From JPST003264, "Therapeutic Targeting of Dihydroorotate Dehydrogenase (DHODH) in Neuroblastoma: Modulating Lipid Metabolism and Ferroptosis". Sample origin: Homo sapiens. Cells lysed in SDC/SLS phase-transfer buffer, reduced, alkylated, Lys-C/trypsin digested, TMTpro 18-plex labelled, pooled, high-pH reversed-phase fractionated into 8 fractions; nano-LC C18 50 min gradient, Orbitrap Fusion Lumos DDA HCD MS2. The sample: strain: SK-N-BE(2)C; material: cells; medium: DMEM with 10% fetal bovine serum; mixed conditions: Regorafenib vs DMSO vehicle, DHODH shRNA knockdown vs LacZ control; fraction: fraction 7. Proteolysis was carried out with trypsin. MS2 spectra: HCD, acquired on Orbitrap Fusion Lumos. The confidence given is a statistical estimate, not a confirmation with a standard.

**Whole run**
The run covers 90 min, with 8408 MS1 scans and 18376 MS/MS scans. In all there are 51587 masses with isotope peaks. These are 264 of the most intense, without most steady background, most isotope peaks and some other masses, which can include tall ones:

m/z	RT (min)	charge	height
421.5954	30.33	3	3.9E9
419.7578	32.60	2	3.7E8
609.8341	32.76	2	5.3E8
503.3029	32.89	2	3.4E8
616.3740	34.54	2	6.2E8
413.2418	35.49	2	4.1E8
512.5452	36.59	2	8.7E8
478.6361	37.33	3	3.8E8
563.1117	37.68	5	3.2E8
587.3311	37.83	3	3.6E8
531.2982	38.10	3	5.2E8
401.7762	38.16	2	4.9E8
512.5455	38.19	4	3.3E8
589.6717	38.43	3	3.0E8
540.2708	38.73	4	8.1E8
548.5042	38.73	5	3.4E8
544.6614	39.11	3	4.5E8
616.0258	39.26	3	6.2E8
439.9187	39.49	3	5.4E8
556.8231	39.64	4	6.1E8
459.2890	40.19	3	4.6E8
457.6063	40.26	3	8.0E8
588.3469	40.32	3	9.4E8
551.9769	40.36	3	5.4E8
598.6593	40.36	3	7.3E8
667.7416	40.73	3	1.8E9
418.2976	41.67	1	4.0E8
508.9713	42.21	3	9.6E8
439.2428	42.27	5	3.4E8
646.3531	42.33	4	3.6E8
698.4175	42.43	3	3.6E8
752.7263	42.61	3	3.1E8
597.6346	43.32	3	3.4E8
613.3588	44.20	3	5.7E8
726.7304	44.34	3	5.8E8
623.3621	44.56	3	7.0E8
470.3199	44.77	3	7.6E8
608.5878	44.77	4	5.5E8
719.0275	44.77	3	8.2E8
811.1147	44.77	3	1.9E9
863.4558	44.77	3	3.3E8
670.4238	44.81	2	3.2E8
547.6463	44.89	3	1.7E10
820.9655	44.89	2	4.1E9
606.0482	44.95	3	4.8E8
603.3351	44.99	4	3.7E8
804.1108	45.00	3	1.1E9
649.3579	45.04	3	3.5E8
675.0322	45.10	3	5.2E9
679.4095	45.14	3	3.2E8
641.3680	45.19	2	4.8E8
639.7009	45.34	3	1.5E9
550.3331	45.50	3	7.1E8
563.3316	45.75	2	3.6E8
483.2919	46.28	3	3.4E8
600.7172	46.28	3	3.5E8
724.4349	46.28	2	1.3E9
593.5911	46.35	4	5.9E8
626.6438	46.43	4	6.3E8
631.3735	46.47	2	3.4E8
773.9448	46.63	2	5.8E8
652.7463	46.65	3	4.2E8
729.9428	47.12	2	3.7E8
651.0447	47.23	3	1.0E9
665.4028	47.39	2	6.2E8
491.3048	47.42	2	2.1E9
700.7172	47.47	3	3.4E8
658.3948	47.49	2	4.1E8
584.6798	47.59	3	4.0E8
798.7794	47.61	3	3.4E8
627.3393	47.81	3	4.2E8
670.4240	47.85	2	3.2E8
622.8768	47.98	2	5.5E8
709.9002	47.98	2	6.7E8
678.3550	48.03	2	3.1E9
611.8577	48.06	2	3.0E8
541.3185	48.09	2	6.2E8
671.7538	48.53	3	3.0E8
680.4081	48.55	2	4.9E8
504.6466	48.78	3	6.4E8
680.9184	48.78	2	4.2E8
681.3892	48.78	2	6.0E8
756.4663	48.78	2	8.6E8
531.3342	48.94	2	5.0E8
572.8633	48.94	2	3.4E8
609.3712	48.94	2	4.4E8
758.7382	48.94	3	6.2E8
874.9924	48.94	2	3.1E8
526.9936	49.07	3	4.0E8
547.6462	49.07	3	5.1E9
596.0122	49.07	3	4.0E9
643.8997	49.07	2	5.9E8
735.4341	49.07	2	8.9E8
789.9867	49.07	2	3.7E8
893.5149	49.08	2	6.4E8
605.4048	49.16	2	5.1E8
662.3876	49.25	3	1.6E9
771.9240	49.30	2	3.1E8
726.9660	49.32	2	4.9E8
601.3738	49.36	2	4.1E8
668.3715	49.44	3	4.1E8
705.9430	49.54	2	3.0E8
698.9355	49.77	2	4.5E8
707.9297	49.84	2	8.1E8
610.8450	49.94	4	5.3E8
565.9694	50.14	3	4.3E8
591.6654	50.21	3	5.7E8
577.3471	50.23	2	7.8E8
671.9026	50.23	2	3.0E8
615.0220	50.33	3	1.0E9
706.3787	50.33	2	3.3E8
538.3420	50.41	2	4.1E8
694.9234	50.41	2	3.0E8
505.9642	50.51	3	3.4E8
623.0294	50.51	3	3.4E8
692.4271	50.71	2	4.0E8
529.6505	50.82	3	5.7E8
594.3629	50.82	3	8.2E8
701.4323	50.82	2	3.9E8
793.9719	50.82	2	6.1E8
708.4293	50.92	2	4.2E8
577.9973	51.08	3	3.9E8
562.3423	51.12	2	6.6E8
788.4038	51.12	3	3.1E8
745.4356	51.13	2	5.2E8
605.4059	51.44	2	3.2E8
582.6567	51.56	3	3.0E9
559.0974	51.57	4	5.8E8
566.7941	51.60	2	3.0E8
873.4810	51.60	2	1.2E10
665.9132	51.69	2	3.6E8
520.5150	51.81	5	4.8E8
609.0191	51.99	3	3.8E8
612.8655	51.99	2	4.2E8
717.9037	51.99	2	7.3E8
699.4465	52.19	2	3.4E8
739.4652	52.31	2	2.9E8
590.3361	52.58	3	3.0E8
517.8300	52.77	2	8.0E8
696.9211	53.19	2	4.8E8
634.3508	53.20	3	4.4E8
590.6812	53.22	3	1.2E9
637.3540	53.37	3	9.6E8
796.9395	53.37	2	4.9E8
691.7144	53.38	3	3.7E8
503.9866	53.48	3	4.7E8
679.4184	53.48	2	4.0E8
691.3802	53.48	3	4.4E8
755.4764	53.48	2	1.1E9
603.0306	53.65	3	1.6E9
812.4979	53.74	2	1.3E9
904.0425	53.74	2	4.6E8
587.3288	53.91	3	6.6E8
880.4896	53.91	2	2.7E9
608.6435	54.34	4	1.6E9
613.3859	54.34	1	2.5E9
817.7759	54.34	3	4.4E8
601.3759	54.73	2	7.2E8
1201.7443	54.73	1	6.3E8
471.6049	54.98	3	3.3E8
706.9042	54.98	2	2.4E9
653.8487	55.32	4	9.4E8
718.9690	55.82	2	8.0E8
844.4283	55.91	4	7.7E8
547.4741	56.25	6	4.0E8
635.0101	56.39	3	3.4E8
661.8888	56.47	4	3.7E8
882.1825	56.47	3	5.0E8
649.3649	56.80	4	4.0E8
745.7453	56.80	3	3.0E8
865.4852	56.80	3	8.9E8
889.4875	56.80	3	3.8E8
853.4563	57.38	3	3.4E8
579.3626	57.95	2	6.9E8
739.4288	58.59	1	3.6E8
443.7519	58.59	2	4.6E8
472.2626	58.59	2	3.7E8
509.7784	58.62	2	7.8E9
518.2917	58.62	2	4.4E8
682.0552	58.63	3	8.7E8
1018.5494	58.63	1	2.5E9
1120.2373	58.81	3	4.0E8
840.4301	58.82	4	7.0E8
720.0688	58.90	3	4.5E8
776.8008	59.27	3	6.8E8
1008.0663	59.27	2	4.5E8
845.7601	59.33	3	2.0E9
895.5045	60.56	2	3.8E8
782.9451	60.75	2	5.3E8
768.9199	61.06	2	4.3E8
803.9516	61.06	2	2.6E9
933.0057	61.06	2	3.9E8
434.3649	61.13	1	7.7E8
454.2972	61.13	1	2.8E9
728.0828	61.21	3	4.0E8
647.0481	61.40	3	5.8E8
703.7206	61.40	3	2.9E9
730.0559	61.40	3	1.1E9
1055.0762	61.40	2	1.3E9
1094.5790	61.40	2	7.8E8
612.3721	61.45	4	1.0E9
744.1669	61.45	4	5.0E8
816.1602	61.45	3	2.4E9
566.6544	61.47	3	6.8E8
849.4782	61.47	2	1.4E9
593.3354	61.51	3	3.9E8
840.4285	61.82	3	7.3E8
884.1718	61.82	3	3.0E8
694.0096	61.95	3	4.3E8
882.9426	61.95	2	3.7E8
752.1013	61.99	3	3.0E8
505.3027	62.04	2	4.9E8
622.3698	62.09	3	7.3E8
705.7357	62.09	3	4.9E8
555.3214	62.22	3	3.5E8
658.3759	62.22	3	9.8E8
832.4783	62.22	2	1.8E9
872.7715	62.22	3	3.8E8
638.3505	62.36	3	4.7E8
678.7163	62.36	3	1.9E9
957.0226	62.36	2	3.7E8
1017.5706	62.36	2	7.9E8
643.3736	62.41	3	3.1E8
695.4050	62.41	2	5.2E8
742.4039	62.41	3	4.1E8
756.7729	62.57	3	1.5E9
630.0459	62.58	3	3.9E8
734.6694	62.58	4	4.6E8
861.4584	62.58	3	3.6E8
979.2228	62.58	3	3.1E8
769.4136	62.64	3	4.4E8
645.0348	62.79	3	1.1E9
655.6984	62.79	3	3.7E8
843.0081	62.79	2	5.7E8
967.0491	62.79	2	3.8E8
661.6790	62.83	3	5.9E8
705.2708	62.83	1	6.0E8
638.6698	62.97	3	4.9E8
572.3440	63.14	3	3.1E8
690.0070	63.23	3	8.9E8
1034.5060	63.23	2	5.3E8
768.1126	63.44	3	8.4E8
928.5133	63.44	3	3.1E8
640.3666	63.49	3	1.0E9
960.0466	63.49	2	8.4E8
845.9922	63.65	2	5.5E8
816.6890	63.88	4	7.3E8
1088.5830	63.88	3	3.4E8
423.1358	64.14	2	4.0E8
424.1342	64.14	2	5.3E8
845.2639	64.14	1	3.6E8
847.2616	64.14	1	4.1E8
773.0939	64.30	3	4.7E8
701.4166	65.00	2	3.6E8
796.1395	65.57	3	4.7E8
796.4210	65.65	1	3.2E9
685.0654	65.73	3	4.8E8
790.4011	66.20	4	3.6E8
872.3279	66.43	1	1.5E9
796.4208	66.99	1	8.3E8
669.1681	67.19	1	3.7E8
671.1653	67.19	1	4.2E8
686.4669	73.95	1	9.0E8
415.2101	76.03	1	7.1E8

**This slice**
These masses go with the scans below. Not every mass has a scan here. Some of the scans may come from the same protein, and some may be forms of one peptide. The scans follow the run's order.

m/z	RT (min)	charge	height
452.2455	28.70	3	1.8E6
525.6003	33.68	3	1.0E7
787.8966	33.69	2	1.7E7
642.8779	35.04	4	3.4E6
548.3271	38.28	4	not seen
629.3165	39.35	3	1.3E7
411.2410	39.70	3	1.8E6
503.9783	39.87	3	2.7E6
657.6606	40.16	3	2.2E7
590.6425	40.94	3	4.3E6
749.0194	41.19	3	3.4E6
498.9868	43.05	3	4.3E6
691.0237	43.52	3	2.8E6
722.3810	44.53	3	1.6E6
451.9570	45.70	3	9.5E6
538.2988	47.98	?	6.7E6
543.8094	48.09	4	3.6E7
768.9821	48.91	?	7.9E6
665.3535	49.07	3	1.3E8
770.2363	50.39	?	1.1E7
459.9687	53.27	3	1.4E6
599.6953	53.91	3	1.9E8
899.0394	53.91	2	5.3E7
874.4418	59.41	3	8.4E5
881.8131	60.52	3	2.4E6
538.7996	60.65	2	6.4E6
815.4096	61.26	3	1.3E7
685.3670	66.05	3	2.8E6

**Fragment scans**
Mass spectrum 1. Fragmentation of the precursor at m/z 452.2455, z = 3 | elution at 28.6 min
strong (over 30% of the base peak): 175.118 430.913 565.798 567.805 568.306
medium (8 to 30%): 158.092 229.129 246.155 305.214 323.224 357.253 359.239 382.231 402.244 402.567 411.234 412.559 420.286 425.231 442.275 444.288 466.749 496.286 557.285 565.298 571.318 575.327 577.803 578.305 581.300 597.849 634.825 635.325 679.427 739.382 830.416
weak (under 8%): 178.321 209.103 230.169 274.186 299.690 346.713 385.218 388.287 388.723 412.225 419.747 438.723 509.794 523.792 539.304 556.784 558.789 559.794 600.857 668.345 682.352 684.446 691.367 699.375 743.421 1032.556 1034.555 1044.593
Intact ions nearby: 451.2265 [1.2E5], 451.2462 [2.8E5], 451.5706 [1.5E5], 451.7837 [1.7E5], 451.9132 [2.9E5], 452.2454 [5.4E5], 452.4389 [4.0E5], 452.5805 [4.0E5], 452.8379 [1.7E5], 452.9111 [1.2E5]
Fragment ions: 175.118 y1 | 246.155 y2 | 359.239 y3 | 425.231 b4^2 | 158.092 y1-NH3 | 229.129 y2-NH3 | 442.275 y4-CH4SO | 571.318 y5-CH4SO | 699.375 y6-CH4SO | 830.416 y7-CH4SO | 575.327 b2-NH3 | 430.913 p-CH4SO^3 | 305.214 intact tag
Call: (tmtpro)-RMQEM(ox)IAR (confidence 99%)
Source protein: Septin-2 (SEPTIN2, Q15019)

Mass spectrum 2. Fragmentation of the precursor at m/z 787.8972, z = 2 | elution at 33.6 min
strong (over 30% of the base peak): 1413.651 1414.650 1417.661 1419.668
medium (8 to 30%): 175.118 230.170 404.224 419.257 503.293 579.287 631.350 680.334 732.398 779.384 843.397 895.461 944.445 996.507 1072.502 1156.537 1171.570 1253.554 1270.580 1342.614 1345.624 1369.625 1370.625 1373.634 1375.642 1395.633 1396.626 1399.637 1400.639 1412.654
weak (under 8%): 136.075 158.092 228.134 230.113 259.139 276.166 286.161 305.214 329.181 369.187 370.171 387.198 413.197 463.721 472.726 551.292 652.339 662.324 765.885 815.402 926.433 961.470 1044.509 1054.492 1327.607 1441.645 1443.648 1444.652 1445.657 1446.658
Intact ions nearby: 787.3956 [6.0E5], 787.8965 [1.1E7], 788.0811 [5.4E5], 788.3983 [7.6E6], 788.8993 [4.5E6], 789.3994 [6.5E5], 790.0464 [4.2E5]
Fragment ions: 175.118 y1 | 276.166 y2 | 404.224 y3 | 503.293 y4 | 631.350 y5 | 732.398 y6 | 895.461 y7 | 996.507 y8 | 1156.537 y9 | 419.257 b1 | 579.287 b2 | 680.334 b3 | 843.397 b4 | 944.445 b5 | 1072.502 b6 | 1171.570 b7 | 158.092 y1-NH3 | 259.139 y2-NH3 | 387.198 y3-NH3 | 662.324 b3-H2O | 926.433 b5-H2O | 1054.492 b6-H2O | 551.292 a2 | 652.339 a3 | 815.402 a4 | 1044.509 a6 | 779.384 p-NH3^2 | 329.181 TQV internal | 136.075 imm Y | 305.214 intact tag
Call: (tmtpro)-NC(cam)TYTQVQTR (confidence 99%)
Source protein: Transcription elongation factor A protein 1 (TCEA1, P23193) (or a close relative)

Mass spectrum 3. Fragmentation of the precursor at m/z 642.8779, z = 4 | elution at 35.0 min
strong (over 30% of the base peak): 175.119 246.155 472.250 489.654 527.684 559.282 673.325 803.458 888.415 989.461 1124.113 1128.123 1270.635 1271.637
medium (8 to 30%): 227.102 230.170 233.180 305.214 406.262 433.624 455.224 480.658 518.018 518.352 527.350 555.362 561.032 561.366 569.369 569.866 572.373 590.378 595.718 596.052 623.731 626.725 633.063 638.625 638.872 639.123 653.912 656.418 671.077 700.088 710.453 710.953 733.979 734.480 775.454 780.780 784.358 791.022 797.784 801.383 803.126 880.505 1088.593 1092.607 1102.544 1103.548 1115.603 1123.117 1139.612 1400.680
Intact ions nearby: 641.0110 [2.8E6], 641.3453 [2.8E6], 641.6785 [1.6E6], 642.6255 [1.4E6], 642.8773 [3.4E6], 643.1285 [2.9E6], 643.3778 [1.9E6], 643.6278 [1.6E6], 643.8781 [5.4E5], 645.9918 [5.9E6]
Fragment ions: 175.119 y1 | 246.155 y2 | 472.250 y4 | 559.282 y5 | 673.325 y6 | 801.383 y7 | 888.415 y8 | 989.461 y9 | 1102.544 y10 | 1270.635 y12 | 433.624 b3^3 | 733.979 b5^2 | 489.654 b5^3 | 527.350 b6^3 | 561.032 b7^3 | 455.224 y4-NH3 | 784.358 y7-NH3 | 638.625 p-NH3^4 | 305.214 intact tag | 561.366 b7^3 iso1 | 638.872 p-NH3^4 iso1 | 639.123 p-NH3^4 iso2 | 1103.548 y10 iso1 | 1271.637 y12 iso1
Call: (tmtpro)-K(tmtpro)K(tmtpro)EPAITSQNSPEAR (confidence 99%)
Source protein: Transcription elongation factor A protein 1 (TCEA1, P23193)

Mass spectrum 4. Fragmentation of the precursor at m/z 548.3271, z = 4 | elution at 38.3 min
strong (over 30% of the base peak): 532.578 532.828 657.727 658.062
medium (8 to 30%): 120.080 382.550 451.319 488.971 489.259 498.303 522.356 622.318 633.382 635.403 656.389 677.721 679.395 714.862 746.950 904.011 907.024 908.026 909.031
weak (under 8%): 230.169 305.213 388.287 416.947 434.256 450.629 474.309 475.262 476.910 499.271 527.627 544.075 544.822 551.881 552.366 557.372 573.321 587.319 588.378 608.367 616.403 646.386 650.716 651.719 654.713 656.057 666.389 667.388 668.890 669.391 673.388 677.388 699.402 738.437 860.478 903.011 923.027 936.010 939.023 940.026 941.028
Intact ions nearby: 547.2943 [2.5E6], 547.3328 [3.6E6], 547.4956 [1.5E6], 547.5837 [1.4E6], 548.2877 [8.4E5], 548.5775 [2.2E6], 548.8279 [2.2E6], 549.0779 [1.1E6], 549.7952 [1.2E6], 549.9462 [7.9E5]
Fragment ions: none made
Call: none found

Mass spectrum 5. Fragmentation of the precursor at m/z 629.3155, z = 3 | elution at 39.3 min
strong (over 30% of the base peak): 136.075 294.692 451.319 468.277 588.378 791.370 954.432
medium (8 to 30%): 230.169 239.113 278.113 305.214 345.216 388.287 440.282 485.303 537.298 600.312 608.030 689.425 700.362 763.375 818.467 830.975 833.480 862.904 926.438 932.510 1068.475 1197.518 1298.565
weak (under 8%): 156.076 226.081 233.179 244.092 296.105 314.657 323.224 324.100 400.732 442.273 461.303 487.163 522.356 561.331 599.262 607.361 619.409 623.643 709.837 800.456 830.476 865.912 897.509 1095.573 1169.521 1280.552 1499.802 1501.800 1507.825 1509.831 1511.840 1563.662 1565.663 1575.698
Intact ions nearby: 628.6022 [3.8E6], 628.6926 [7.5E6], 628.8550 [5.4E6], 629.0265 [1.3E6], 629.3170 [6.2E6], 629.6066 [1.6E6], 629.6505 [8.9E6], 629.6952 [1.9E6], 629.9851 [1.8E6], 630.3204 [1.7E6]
Fragment ions: 451.319 y1 | 588.378 y2 | 294.692 y2^2 | 689.425 y3 | 345.216 y3^2 | 818.467 y4 | 932.510 y5 | 1095.573 y6 | 709.837 y8^2 | 468.277 b1 | 791.370 b3 | 954.432 b4 | 1068.475 b5 | 1197.518 b6 | 1298.565 b7 | 800.456 y4-H2O | 400.732 y4-H2O^2 | 1280.552 b7-H2O | 440.282 a1 | 600.312 a2 | 763.375 a3 | 926.438 a4 | 1169.521 a6 | 623.643 p-NH3^3 | 226.081 NE-H2O internal | 239.113 TH internal | 244.092 NE internal | 278.113 YN internal | 296.105 C(cam)Y-CO internal | 324.100 C(cam)Y internal | 487.163 C(cam)YY internal | 136.075 imm Y | 305.214 intact tag
Call: (tmtpro)-YC(cam)YYNETHK(tmtpro) (confidence 99%)
Source protein: RNA cytidine acetyltransferase (NAT10, Q9H0A0)

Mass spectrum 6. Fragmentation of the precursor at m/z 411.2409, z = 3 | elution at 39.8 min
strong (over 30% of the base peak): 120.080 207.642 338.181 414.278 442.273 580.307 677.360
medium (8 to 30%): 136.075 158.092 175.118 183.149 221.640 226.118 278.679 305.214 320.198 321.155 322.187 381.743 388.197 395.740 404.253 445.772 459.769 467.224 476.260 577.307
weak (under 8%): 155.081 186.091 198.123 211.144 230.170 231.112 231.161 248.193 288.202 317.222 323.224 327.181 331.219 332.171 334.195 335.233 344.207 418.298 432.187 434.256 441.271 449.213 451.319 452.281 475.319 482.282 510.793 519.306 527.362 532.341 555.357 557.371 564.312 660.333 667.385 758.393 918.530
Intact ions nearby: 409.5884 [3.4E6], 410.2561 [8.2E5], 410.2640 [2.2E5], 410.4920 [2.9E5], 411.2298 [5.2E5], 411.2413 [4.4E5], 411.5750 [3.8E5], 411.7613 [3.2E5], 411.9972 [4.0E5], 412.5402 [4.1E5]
Fragment ions: 175.118 y1 | 338.181 y2 | 467.224 y3 | 580.307 y4 | 677.360 y5 | 442.273 b1 | 221.640 b1^2 | 555.357 b2 | 158.092 y1-NH3 | 321.155 y2-NH3 | 449.213 y3-H2O | 660.333 y5-NH3 | 414.278 a1 | 527.362 a2 | 183.149 LP-CO internal | 211.144 LP internal | 136.075 imm Y | 305.214 intact tag
Call: (tmtpro)-HLPLEYR (confidence 99%)
Source protein: Centromere protein T (CENPT, Q96BT3)

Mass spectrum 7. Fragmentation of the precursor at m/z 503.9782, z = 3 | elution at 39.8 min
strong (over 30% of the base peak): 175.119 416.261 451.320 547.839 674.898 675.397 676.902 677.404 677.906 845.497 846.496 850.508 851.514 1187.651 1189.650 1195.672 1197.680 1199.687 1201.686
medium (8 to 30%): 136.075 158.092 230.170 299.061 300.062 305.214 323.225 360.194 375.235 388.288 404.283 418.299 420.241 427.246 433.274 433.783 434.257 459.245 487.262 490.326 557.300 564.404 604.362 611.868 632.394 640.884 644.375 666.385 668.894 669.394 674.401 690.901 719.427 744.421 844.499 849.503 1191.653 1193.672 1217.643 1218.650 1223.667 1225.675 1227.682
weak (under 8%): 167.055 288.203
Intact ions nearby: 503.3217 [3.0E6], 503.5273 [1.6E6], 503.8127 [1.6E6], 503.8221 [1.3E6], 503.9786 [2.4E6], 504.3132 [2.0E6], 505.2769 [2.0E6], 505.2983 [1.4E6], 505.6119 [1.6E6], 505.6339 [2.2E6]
Fragment ions: 175.119 y1 | 288.203 y2 | 416.261 y3 | 644.375 y5 | 434.257 b1 | 433.783 b2^2 | 490.326 b3^2 | 547.839 b4^2 | 611.868 b5^2 | 158.092 y1-NH3 | 305.214 intact tag
Call: (tmtpro)-EK(tmtpro)LDQIR (confidence 65%) or (tmtpro)-EK(tmtpro)LDQLR (confidence 30%)
I/L variants: identical fragment masses.
Source protein: T-complex protein 1 subunit alpha (TCP1, P17987) (or a close relative)

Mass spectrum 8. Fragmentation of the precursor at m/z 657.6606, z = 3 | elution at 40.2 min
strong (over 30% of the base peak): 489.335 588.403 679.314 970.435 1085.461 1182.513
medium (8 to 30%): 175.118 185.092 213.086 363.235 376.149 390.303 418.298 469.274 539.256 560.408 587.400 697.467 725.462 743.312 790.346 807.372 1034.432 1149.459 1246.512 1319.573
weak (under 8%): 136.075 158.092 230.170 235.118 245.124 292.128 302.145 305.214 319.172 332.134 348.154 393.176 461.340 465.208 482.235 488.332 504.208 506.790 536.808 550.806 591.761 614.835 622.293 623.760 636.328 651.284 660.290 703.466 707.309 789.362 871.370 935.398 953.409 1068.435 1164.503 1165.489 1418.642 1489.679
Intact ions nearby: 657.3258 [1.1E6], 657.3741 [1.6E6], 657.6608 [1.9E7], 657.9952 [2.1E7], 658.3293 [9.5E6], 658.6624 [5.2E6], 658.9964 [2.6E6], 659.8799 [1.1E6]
Fragment ions: 175.118 y1 | 319.172 y3 | 482.235 y4 | 539.256 y5 | 743.312 y7 | 871.370 y8 | 1034.432 y9 | 1149.459 y10 | 1246.512 y11 | 623.760 y11^2 | 418.298 b1 | 489.335 b2 | 588.403 b3 | 725.462 b4 | 363.235 b4^2 | 469.274 b6^2 | 550.806 b7^2 | 614.835 b8^2 | 158.092 y1-NH3 | 245.124 y2-NH3 | 302.145 y3-NH3 | 465.208 y4-NH3 | 622.293 y6-CH4SO | 679.314 y7-CH4SO | 807.372 y8-CH4SO | 970.435 y9-CH4SO | 1085.461 y10-CH4SO | 1182.513 y11-CH4SO | 591.761 y11-CH4SO^2 | 1319.573 y12-CH4SO | 1418.642 y13-CH4SO | 1489.679 y14-CH4SO | 390.303 a1 | 461.340 a2 | 560.408 a3 | 697.467 a4 | 636.328 p-CH4SO^3 | 185.092 PD-CO internal | 213.086 PD internal | 235.118 HP internal | 292.128 YQ internal | 376.149 PDY internal | 504.208 PDYQ internal | 136.075 imm Y | 305.214 intact tag
Call: (tmtpro)-IAVHPDYQGM(ox)GYGSR (confidence 99%)
Source protein: RNA cytidine acetyltransferase (NAT10, Q9H0A0)

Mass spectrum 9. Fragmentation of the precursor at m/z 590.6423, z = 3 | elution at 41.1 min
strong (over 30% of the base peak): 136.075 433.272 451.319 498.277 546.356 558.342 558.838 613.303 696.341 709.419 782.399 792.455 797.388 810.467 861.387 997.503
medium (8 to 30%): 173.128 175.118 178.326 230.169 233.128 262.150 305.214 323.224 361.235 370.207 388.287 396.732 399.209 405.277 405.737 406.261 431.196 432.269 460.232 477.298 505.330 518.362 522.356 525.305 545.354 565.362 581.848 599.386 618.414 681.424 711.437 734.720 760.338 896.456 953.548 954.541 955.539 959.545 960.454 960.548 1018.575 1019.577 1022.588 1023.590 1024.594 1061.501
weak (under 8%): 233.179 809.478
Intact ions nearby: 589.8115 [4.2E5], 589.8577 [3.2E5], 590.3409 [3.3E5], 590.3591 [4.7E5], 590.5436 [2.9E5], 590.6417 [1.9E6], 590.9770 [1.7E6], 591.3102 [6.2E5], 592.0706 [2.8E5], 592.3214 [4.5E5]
Fragment ions: 175.118 y1 | 262.150 y2 | 399.209 y3 | 498.277 y4 | 613.303 y5 | 760.338 y6 | 861.387 y7 | 431.196 y7^2 | 960.454 y8 | 1061.501 y9 | 433.272 b1 | 546.356 b2 | 709.419 b3 | 810.467 b4 | 696.341 y6-CH4SO | 797.388 y7-CH4SO | 896.456 y8-CH4SO | 997.503 y9-CH4SO | 792.455 b4-H2O | 405.277 a1 | 518.362 a2 | 681.424 a3 | 136.075 imm Y | 305.214 intact tag
Call: (tmtpro)-QLYTVTM(ox)DVHSR (confidence 99%)
Source protein: RNA cytidine acetyltransferase (NAT10, Q9H0A0)

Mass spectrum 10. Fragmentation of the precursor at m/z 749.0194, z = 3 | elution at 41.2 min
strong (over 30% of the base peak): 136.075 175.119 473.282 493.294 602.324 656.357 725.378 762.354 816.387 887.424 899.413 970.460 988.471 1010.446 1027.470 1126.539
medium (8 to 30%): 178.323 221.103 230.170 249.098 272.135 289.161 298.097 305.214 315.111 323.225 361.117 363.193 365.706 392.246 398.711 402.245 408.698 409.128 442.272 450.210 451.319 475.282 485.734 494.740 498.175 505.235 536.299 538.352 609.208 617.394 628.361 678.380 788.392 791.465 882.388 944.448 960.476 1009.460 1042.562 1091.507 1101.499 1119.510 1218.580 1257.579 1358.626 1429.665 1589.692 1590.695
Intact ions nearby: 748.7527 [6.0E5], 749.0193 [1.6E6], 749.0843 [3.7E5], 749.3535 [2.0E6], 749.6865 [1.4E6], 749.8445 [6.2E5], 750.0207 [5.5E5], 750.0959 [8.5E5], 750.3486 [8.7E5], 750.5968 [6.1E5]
Fragment ions: 175.119 y1 | 289.161 y2 | 402.245 y3 | 473.282 y4 | 602.324 y5 | 762.354 y6 | 899.413 y7 | 450.210 y7^2 | 1027.470 y8 | 1126.539 y9 | 1257.579 y10 | 1358.626 y11 | 1429.665 y12 | 1589.692 y13 | 392.246 b1 | 493.294 b2 | 656.357 b3 | 816.387 b4 | 887.424 b5 | 988.471 b6 | 1119.510 b7 | 1218.580 b8 | 272.135 y2-NH3 | 882.388 y7-NH3 | 1009.460 y8-H2O | 1010.446 y8-NH3 | 505.235 y8-H2O^2 | 475.282 b2-H2O | 970.460 b6-H2O | 1101.499 b7-H2O | 628.361 a3 | 788.392 a4 | 960.476 a6 | 298.097 HC(cam) internal | 361.117 C(cam)EA internal | 498.175 HC(cam)EA internal | 136.075 imm Y | 305.214 intact tag | 1590.695 y13 iso1
Call: (tmtpro)-STYC(cam)ATMVQHC(cam)EALNR (confidence 99%)
Source protein: GPN-loop GTPase 3 (GPN3, Q9UHW5)

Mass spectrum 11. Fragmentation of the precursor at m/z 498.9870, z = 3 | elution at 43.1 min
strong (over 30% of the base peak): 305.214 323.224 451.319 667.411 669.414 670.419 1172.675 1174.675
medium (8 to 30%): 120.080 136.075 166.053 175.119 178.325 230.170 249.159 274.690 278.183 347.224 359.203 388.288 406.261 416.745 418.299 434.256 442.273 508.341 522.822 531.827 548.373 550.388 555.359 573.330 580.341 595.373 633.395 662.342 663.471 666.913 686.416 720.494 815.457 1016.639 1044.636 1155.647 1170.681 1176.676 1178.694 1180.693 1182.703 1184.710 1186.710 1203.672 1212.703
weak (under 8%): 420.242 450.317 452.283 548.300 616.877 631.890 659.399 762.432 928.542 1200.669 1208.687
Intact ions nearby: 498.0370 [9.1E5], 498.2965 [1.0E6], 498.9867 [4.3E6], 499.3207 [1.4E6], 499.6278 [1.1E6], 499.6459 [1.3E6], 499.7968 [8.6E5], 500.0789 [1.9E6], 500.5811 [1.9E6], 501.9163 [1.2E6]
Fragment ions: 451.319 y1 | 550.388 y2 | 663.471 y3 | 434.256 b1 | 416.745 b4^2 | 1044.636 b6 | 522.822 b6^2 | 573.330 b2-NH3 | 686.416 b3-NH3 | 815.457 b4-NH3 | 928.542 b5-NH3 | 406.261 a1 | 1016.639 a6 | 305.214 intact tag
Call: (tmtpro)-ERLELVK(tmtpro) (confidence 85%) or something else (confidence 15%)
Source protein: Protein O-glucosyltransferase 2 (POGLUT2, Q6UW63)

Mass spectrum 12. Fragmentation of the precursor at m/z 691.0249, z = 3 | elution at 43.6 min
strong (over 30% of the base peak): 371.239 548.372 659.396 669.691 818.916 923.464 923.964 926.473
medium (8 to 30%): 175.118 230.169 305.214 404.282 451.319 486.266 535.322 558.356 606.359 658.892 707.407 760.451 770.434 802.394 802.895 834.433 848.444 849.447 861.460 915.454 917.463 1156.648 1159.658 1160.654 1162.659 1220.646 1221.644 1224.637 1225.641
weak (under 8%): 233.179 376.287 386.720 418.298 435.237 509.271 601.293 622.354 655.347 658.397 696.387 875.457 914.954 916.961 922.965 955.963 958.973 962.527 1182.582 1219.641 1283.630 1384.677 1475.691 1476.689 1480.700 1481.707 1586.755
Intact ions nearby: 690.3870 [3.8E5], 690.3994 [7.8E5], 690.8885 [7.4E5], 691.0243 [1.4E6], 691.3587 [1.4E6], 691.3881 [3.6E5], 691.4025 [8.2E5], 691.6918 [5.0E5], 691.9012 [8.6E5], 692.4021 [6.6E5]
Fragment ions: 175.118 y1 | 435.237 y3 | 404.282 b1 | 535.322 b2 | 606.359 b3 | 707.407 b4 | 818.916 b13^2 | 875.457 b14^2 | 371.239 y3-CH4SO | 486.266 y4-CH4SO | 601.293 y5-CH4SO | 376.287 a1 | 669.691 p-CH4SO^3 | 305.214 intact tag
Call: (tmtpro)-VMATTGGTNLRDDIM(ox)R (confidence 90%)
Source protein: Probable ATP-dependent RNA helicase DDX6 (DDX6, P26196)

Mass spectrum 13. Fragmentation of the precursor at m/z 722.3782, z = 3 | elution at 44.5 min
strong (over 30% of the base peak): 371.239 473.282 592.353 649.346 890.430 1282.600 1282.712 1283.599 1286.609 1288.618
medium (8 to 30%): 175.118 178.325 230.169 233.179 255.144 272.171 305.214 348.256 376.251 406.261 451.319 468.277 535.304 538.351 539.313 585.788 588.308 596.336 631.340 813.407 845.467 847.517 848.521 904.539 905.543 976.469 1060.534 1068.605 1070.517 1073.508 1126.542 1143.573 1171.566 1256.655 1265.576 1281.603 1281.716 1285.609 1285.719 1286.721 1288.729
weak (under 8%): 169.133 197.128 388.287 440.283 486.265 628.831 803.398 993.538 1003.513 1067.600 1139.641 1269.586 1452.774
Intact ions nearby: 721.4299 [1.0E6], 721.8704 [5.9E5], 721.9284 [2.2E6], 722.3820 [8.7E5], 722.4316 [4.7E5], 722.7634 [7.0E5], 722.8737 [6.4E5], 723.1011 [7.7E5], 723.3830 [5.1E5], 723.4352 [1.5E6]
Fragment ions: 175.118 y1 | 473.282 y4 | 588.308 y5 | 803.398 y7 | 890.430 y8 | 1003.513 y9 | 1060.534 y10 | 406.261 b1 | 535.304 b2 | 649.346 b3 | 845.467 b5 | 1143.573 y11-CH4SO | 1256.655 y12-CH4SO | 1452.774 y14-CH4SO | 631.340 b3-H2O | 305.214 intact tag
Call: (tmtpro)-TENPVIM(ox)GLSSQN(deam)GQLR (confidence 99%)
Source protein: Probable ATP-dependent RNA helicase DDX6 (DDX6, P26196)

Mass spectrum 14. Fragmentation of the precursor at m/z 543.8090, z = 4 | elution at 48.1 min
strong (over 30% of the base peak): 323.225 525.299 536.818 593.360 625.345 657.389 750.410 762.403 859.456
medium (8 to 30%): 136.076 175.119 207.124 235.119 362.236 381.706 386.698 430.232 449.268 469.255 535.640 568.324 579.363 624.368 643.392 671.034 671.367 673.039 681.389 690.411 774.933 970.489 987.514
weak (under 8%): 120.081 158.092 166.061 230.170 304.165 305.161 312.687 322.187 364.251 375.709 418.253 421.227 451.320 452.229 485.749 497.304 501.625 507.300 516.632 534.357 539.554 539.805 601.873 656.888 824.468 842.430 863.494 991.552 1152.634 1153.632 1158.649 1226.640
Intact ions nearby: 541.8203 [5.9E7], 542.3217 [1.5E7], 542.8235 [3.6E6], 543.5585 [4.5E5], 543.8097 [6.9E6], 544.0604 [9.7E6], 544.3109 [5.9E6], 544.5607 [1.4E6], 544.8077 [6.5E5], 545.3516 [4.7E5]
Fragment ions: 451.320 y1 | 774.933 y12^2 | 824.468 y13^2 | 525.299 b2 | 624.368 b3 | 681.389 b4 | 497.304 a2 | 539.554 p-NH3^4 | 120.081 imm F | 136.076 imm Y | 539.805 p-NH3^4 iso1
Call: (tmtpro)-YGVGDPVFTEPAIAK(tmtpro) (confidence 90%)
Source protein: Titin (TTN, Q8WZ42)

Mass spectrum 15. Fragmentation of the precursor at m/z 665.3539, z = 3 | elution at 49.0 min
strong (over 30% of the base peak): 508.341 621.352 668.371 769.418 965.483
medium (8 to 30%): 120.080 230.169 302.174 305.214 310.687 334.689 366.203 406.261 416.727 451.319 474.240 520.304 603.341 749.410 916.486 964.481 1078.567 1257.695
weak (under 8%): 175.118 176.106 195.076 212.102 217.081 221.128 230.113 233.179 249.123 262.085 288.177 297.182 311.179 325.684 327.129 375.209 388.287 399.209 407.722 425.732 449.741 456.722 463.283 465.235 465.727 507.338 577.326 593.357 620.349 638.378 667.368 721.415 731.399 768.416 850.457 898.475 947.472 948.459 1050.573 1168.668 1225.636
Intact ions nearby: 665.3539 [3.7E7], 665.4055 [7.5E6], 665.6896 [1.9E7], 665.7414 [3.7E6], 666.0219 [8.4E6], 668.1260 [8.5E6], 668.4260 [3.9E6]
Fragment ions: 451.319 y1 | 508.341 y2 | 668.371 y3 | 334.689 y3^2 | 769.418 y4 | 916.486 y5 | 406.261 b1 | 463.283 b2 | 520.304 b3 | 621.352 b4 | 749.410 b5 | 850.457 b6 | 965.483 b7 | 1078.567 b8 | 1225.636 b9 | 898.475 y5-H2O | 449.741 y5-H2O^2 | 603.341 b4-H2O | 731.399 b5-H2O | 947.472 b7-H2O | 948.459 b7-NH3 | 593.357 a4 | 721.415 a5 | 1050.573 a8 | 212.102 TQ-H2O internal | 217.081 TD internal | 221.128 FT-CO internal | 230.113 TQ internal | 249.123 FT internal | 262.085 TC(cam) internal | 120.080 imm F | 305.214 intact tag
Call: (tmtpro)-TGGTQTDLFTC(cam)GK(tmtpro) (confidence 99%)
Source protein: Transcription elongation factor A protein 1 (TCEA1, P23193) (or a close relative)

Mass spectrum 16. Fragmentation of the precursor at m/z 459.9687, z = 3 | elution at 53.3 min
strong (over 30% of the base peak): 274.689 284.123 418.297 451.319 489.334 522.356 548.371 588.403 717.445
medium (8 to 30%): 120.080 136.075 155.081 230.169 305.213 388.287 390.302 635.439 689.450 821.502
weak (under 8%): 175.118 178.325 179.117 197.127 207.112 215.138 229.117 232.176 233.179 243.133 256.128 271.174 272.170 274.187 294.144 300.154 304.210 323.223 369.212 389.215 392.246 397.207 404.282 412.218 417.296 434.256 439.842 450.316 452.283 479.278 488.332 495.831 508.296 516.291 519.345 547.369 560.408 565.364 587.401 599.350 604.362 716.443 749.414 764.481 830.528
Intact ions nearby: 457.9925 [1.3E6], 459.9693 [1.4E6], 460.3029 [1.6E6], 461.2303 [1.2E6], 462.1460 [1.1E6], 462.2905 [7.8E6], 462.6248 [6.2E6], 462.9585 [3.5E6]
Fragment ions: 451.319 y1 | 548.371 y2 | 274.689 y2^2 | 418.297 b1 | 489.334 b2 | 588.403 b3 | 717.445 b4 | 830.528 b5 | 390.302 a1 | 560.408 a3 | 689.450 p^2 | 215.138 EI-CO internal | 229.117 VE internal | 243.133 EI internal | 300.154 AVE internal | 305.213 intact tag
Call: (tmtpro)-IAVEIPK(tmtpro) (confidence 95%)
Source protein: Protein O-glucosyltransferase 2 (POGLUT2, Q6UW63)

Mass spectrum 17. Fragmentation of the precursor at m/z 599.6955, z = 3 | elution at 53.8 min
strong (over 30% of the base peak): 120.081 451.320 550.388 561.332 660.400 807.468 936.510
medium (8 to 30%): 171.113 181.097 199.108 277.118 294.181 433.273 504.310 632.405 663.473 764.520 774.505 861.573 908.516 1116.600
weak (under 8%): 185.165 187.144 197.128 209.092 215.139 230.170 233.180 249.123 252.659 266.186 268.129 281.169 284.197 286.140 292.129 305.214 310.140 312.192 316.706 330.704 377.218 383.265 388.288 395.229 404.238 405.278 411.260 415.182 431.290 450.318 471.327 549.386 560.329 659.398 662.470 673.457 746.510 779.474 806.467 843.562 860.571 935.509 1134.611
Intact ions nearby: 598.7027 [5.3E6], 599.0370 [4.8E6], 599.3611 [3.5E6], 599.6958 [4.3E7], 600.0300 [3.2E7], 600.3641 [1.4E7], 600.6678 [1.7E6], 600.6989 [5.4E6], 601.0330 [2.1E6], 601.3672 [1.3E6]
Fragment ions: 451.320 y1 | 550.388 y2 | 663.473 y3 | 764.520 y4 | 861.573 y5 | 431.290 y5^2 | 433.273 b1 | 504.310 b2 | 561.332 b3 | 660.400 b4 | 807.468 b5 | 936.510 b6 | 1134.611 b8 | 746.510 y4-H2O | 843.562 y5-H2O | 1116.600 b8-H2O | 405.278 a1 | 632.405 a4 | 779.474 a5 | 908.516 a6 | 171.113 PT-CO internal | 181.097 PT-H2O internal | 187.144 TI-CO internal | 197.128 TI-H2O internal | 199.108 PT internal | 215.139 TI internal | 249.123 FE-CO internal | 277.118 FE internal | 294.181 PTI-H2O internal | 312.192 PTI internal | 411.260 PTIV internal | 120.081 imm F | 305.214 intact tag
Call: (tmtpro)-QAGVFEPTIVK(tmtpro) (confidence 99%)
Source protein: T-complex protein 1 subunit alpha (TCP1, P17987)

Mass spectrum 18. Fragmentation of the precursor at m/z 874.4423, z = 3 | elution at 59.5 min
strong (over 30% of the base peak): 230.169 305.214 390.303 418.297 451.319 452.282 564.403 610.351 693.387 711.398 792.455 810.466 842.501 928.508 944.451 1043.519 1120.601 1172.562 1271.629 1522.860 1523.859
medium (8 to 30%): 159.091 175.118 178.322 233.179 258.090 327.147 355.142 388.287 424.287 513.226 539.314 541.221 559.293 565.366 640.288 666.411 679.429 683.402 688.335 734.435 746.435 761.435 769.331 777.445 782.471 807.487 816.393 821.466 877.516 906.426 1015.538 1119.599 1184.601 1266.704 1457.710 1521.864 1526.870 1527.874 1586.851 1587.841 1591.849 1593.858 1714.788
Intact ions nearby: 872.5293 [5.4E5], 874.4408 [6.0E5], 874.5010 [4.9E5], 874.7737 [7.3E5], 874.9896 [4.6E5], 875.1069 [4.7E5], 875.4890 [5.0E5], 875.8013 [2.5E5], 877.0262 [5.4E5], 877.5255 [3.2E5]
Fragment ions: 175.118 y1 | 559.293 y4 | 688.335 y5 | 816.393 y6 | 944.451 y7 | 1043.519 y8 | 1172.562 y9 | 1271.629 y10 | 1457.710 y11 | 1714.788 y13 | 906.426 y14^2 | 452.282 b1 | 539.314 b2 | 610.351 b3 | 711.398 b4 | 810.466 b5 | 693.387 b4-H2O | 792.455 b5-H2O | 424.287 a1 | 683.402 a4 | 782.471 a5 | 355.142 PPC(cam) internal | 541.221 PPC(cam)W internal | 640.288 PPC(cam)WV internal | 769.331 PPC(cam)WVE internal | 159.091 imm W | 305.214 intact tag
Call: (tmtpro)-FSATVPPC(cam)WVEVQQEQQQR (confidence 99%)
Source protein: Dual E2 ubiquitin-conjugating enzyme/E3 ubiquitin-protein ligase BIRC6 (BIRC6, Q9NR09)

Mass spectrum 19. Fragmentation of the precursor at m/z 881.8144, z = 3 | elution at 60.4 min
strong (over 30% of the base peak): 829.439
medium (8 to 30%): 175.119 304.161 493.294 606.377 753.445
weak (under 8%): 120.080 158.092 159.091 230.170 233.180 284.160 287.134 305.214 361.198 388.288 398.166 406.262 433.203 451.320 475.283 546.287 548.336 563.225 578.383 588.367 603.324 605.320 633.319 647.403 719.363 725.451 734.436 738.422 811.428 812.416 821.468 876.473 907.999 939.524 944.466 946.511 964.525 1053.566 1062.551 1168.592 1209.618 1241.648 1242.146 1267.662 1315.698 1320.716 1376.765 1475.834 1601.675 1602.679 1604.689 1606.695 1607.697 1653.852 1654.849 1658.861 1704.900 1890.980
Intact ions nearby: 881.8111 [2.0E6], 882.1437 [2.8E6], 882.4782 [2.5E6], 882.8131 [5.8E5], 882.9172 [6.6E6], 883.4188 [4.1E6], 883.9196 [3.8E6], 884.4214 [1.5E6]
Fragment ions: 175.119 y1 | 304.161 y2 | 433.203 y3 | 546.287 y4 | 633.319 y5 | 829.439 y7 | 944.466 y8 | 1376.765 y9 | 1475.834 y10 | 738.422 y10^2 | 1704.900 y12 | 1890.980 y13 | 406.262 b1 | 493.294 b2 | 606.377 b3 | 753.445 b4 | 939.524 b5 | 1053.566 b6 | 1168.592 b7 | 1267.662 b8 | 907.999 b10^2 | 158.092 y1-NH3 | 287.134 y2-NH3 | 811.428 y7-H2O | 812.416 y7-NH3 | 475.283 b2-H2O | 588.367 b3-H2O | 578.383 a3 | 725.451 a4 | 284.160 PVS internal | 548.336 K(tmtpro)D internal | 563.225 FWND internal | 647.403 DVK(tmtpro) internal | 120.080 imm F | 159.091 imm W | 305.214 intact tag
Call: (tmtpro)-TSIFWNDVK(tmtpro)DPVSIEER (confidence 99%)
Source protein: Eukaryotic translation initiation factor 3 subunit B (EIF3B, P55884)

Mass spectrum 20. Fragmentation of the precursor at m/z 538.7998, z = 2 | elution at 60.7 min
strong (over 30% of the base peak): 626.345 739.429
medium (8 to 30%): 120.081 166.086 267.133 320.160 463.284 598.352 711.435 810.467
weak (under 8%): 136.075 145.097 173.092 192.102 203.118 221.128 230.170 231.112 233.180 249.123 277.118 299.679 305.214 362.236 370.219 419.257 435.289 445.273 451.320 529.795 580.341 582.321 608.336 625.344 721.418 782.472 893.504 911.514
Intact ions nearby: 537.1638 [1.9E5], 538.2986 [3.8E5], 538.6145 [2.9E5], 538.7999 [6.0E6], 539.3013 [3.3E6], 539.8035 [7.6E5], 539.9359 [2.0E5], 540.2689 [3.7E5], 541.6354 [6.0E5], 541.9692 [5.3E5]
Fragment ions: 166.086 y1 | 267.133 y2 | 362.236 b1 | 463.284 b2 | 626.345 b3 | 739.429 b4 | 810.467 b5 | 911.514 b6 | 249.123 y2-H2O | 320.160 y3-H2O | 445.273 b2-H2O | 608.336 b3-H2O | 721.418 b4-H2O | 893.504 b6-H2O | 435.289 a2 | 598.352 a3 | 711.435 a4 | 782.472 a5 | 529.795 p-H2O^2 | 145.097 AT-CO internal | 173.092 AT internal | 120.081 imm F | 136.075 imm Y | 305.214 intact tag
Call: (tmtpro)-GTYLATF (confidence 99%)
Source protein: Eukaryotic translation initiation factor 3 subunit B (EIF3B, P55884)

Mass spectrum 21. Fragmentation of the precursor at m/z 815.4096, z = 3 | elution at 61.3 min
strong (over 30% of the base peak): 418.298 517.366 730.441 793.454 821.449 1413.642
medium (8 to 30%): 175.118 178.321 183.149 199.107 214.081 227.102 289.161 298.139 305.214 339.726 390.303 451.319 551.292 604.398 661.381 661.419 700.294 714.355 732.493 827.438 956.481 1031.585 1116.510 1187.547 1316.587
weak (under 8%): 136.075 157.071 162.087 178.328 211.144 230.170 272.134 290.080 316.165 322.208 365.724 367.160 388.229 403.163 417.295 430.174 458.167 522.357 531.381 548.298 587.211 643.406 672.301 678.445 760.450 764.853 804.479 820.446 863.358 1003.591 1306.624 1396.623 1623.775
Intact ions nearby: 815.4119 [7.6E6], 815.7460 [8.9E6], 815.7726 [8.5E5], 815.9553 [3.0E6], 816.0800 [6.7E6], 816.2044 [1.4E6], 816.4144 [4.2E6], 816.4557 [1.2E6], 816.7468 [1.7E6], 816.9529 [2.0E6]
Fragment ions: 175.118 y1 | 289.161 y2 | 388.229 y3 | 551.292 y4 | 714.355 y5 | 827.438 y6 | 956.481 y7 | 1116.510 y8 | 1187.547 y9 | 1316.587 y10 | 1413.642 y11 | 1623.775 y13 | 418.298 b1 | 517.366 b2 | 604.398 b3 | 661.419 b4 | 821.449 b5 | 1031.585 b7 | 272.134 y2-NH3 | 1396.623 y11-NH3 | 643.406 b4-H2O | 390.303 a1 | 793.454 a5 | 1003.591 a7 | 183.149 PL-CO internal | 199.107 PE-CO internal | 211.144 PL internal | 227.102 PE internal | 290.080 C(cam)E internal | 298.139 PEA internal | 403.163 C(cam)EL internal | 458.167 PEAC(cam) internal | 587.211 PEAC(cam)E internal | 700.294 PEAC(cam)EL internal | 136.075 imm Y | 305.214 intact tag
Call: (tmtpro)-IVSGC(cam)PLPEAC(cam)ELYYVNR (confidence 99%)
Source protein: RNA cytidine acetyltransferase (NAT10, Q9H0A0)

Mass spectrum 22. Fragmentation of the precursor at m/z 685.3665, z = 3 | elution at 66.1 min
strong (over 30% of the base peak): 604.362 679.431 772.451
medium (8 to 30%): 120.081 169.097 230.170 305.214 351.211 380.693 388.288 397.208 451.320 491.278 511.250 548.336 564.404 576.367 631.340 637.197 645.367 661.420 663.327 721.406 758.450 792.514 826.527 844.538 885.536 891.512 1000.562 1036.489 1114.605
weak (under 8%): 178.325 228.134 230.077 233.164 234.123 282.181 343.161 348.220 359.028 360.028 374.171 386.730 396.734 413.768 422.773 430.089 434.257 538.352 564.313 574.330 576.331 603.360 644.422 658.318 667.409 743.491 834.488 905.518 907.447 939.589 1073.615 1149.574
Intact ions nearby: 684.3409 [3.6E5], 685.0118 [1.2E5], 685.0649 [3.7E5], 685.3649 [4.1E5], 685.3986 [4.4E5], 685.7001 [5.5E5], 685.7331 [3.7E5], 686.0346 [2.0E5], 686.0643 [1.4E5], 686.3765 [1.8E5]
Fragment ions: 574.330 y5 | 645.367 y6 | 758.450 y7 | 905.518 y8 | 663.327 b3 | 907.447 b5 | 1036.489 b6 | 1149.574 b7 | 120.081 imm F | 305.214 intact tag
Call: (tmtpro)-QDDPFELFIAATNIR (confidence 90%)
Source protein: RNA cytidine acetyltransferase (NAT10, Q9H0A0)

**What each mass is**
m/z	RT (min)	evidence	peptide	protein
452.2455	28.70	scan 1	(tmtpro)-RMQEM(ox)IAR	SEPTIN2
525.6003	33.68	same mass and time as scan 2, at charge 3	(tmtpro)-NC(cam)TYTQVQTR	TCEA1 (or a close relative)
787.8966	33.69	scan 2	(tmtpro)-NC(cam)TYTQVQTR	TCEA1 (or a close relative)
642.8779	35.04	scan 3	(tmtpro)-K(tmtpro)K(tmtpro)EPAITSQNSPEAR	TCEA1
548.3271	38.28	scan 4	unassigned	-
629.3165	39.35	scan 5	(tmtpro)-YC(cam)YYNETHK(tmtpro)	NAT10
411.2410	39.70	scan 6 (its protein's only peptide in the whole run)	(tmtpro)-HLPLEYR	CENPT (rests on one peptide)
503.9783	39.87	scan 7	(tmtpro)-EK(tmtpro)LDQIR (I or L uncertain)	TCP1 (or a close relative)
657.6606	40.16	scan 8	(tmtpro)-IAVHPDYQGM(ox)GYGSR	NAT10
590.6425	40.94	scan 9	(tmtpro)-QLYTVTM(ox)DVHSR	NAT10
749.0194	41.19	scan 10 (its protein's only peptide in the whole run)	(tmtpro)-STYC(cam)ATMVQHC(cam)EALNR	GPN3 (rests on one peptide)
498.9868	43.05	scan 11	(tmtpro)-ERLELVK(tmtpro)	POGLUT2
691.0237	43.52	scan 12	(tmtpro)-VMATTGGTNLRDDIM(ox)R	DDX6
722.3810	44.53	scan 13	(tmtpro)-TENPVIM(ox)GLSSQN(deam)GQLR	DDX6
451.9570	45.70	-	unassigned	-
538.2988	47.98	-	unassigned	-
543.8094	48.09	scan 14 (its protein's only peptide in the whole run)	(tmtpro)-YGVGDPVFTEPAIAK(tmtpro)	TTN (rests on one peptide)
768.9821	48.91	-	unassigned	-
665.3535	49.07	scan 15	(tmtpro)-TGGTQTDLFTC(cam)GK(tmtpro)	TCEA1 (or a close relative)
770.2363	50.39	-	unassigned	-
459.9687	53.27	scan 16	(tmtpro)-IAVEIPK(tmtpro)	POGLUT2
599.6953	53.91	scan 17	(tmtpro)-QAGVFEPTIVK(tmtpro)	TCP1
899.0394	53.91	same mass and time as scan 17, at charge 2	(tmtpro)-QAGVFEPTIVK(tmtpro)	TCP1
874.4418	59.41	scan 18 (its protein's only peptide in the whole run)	(tmtpro)-FSATVPPC(cam)WVEVQQEQQQR	BIRC6 (rests on one peptide)
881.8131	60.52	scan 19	(tmtpro)-TSIFWNDVK(tmtpro)DPVSIEER	EIF3B
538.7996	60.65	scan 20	(tmtpro)-GTYLATF	EIF3B
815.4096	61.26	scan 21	(tmtpro)-IVSGC(cam)PLPEAC(cam)ELYYVNR	NAT10
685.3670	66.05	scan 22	(tmtpro)-QDDPFELFIAATNIR	NAT10

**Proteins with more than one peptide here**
- Scans 2, 3 and 15: 3 peptides of Transcription elongation factor A protein 1 (TCEA1, P23193). These scans cover residues 90-104, 253-265 and 270-279 of its 301 residues. 2 of the peptides could also come from a close relative.
- Scans 5, 8, 9, 21 and 22: 5 peptides of RNA cytidine acetyltransferase (NAT10, Q9H0A0). These scans cover residues 89-112, 159-170, 495-512 and 629-643 of its 1025 residues.
- Scans 7 and 17: 2 peptides of T-complex protein 1 subunit alpha (TCP1, P17987). These scans cover residues 258-264 and 500-510 of its 556 residues. 1 of the peptides could also come from a close relative.
- Scans 11 and 16: 2 peptides of Protein O-glucosyltransferase 2 (POGLUT2, Q6UW63). These scans cover residues 175-181 and 315-321 of its 502 residues.
- Scans 12 and 13: 2 peptides of Probable ATP-dependent RNA helicase DDX6 (DDX6, P26196). These scans cover residues 6-22 and 196-211 of its 483 residues.
- Scans 19 and 20: 2 peptides of Eukaryotic translation initiation factor 3 subunit B (EIF3B, P55884). These scans cover residues 316-332 and 346-352 of its 814 residues.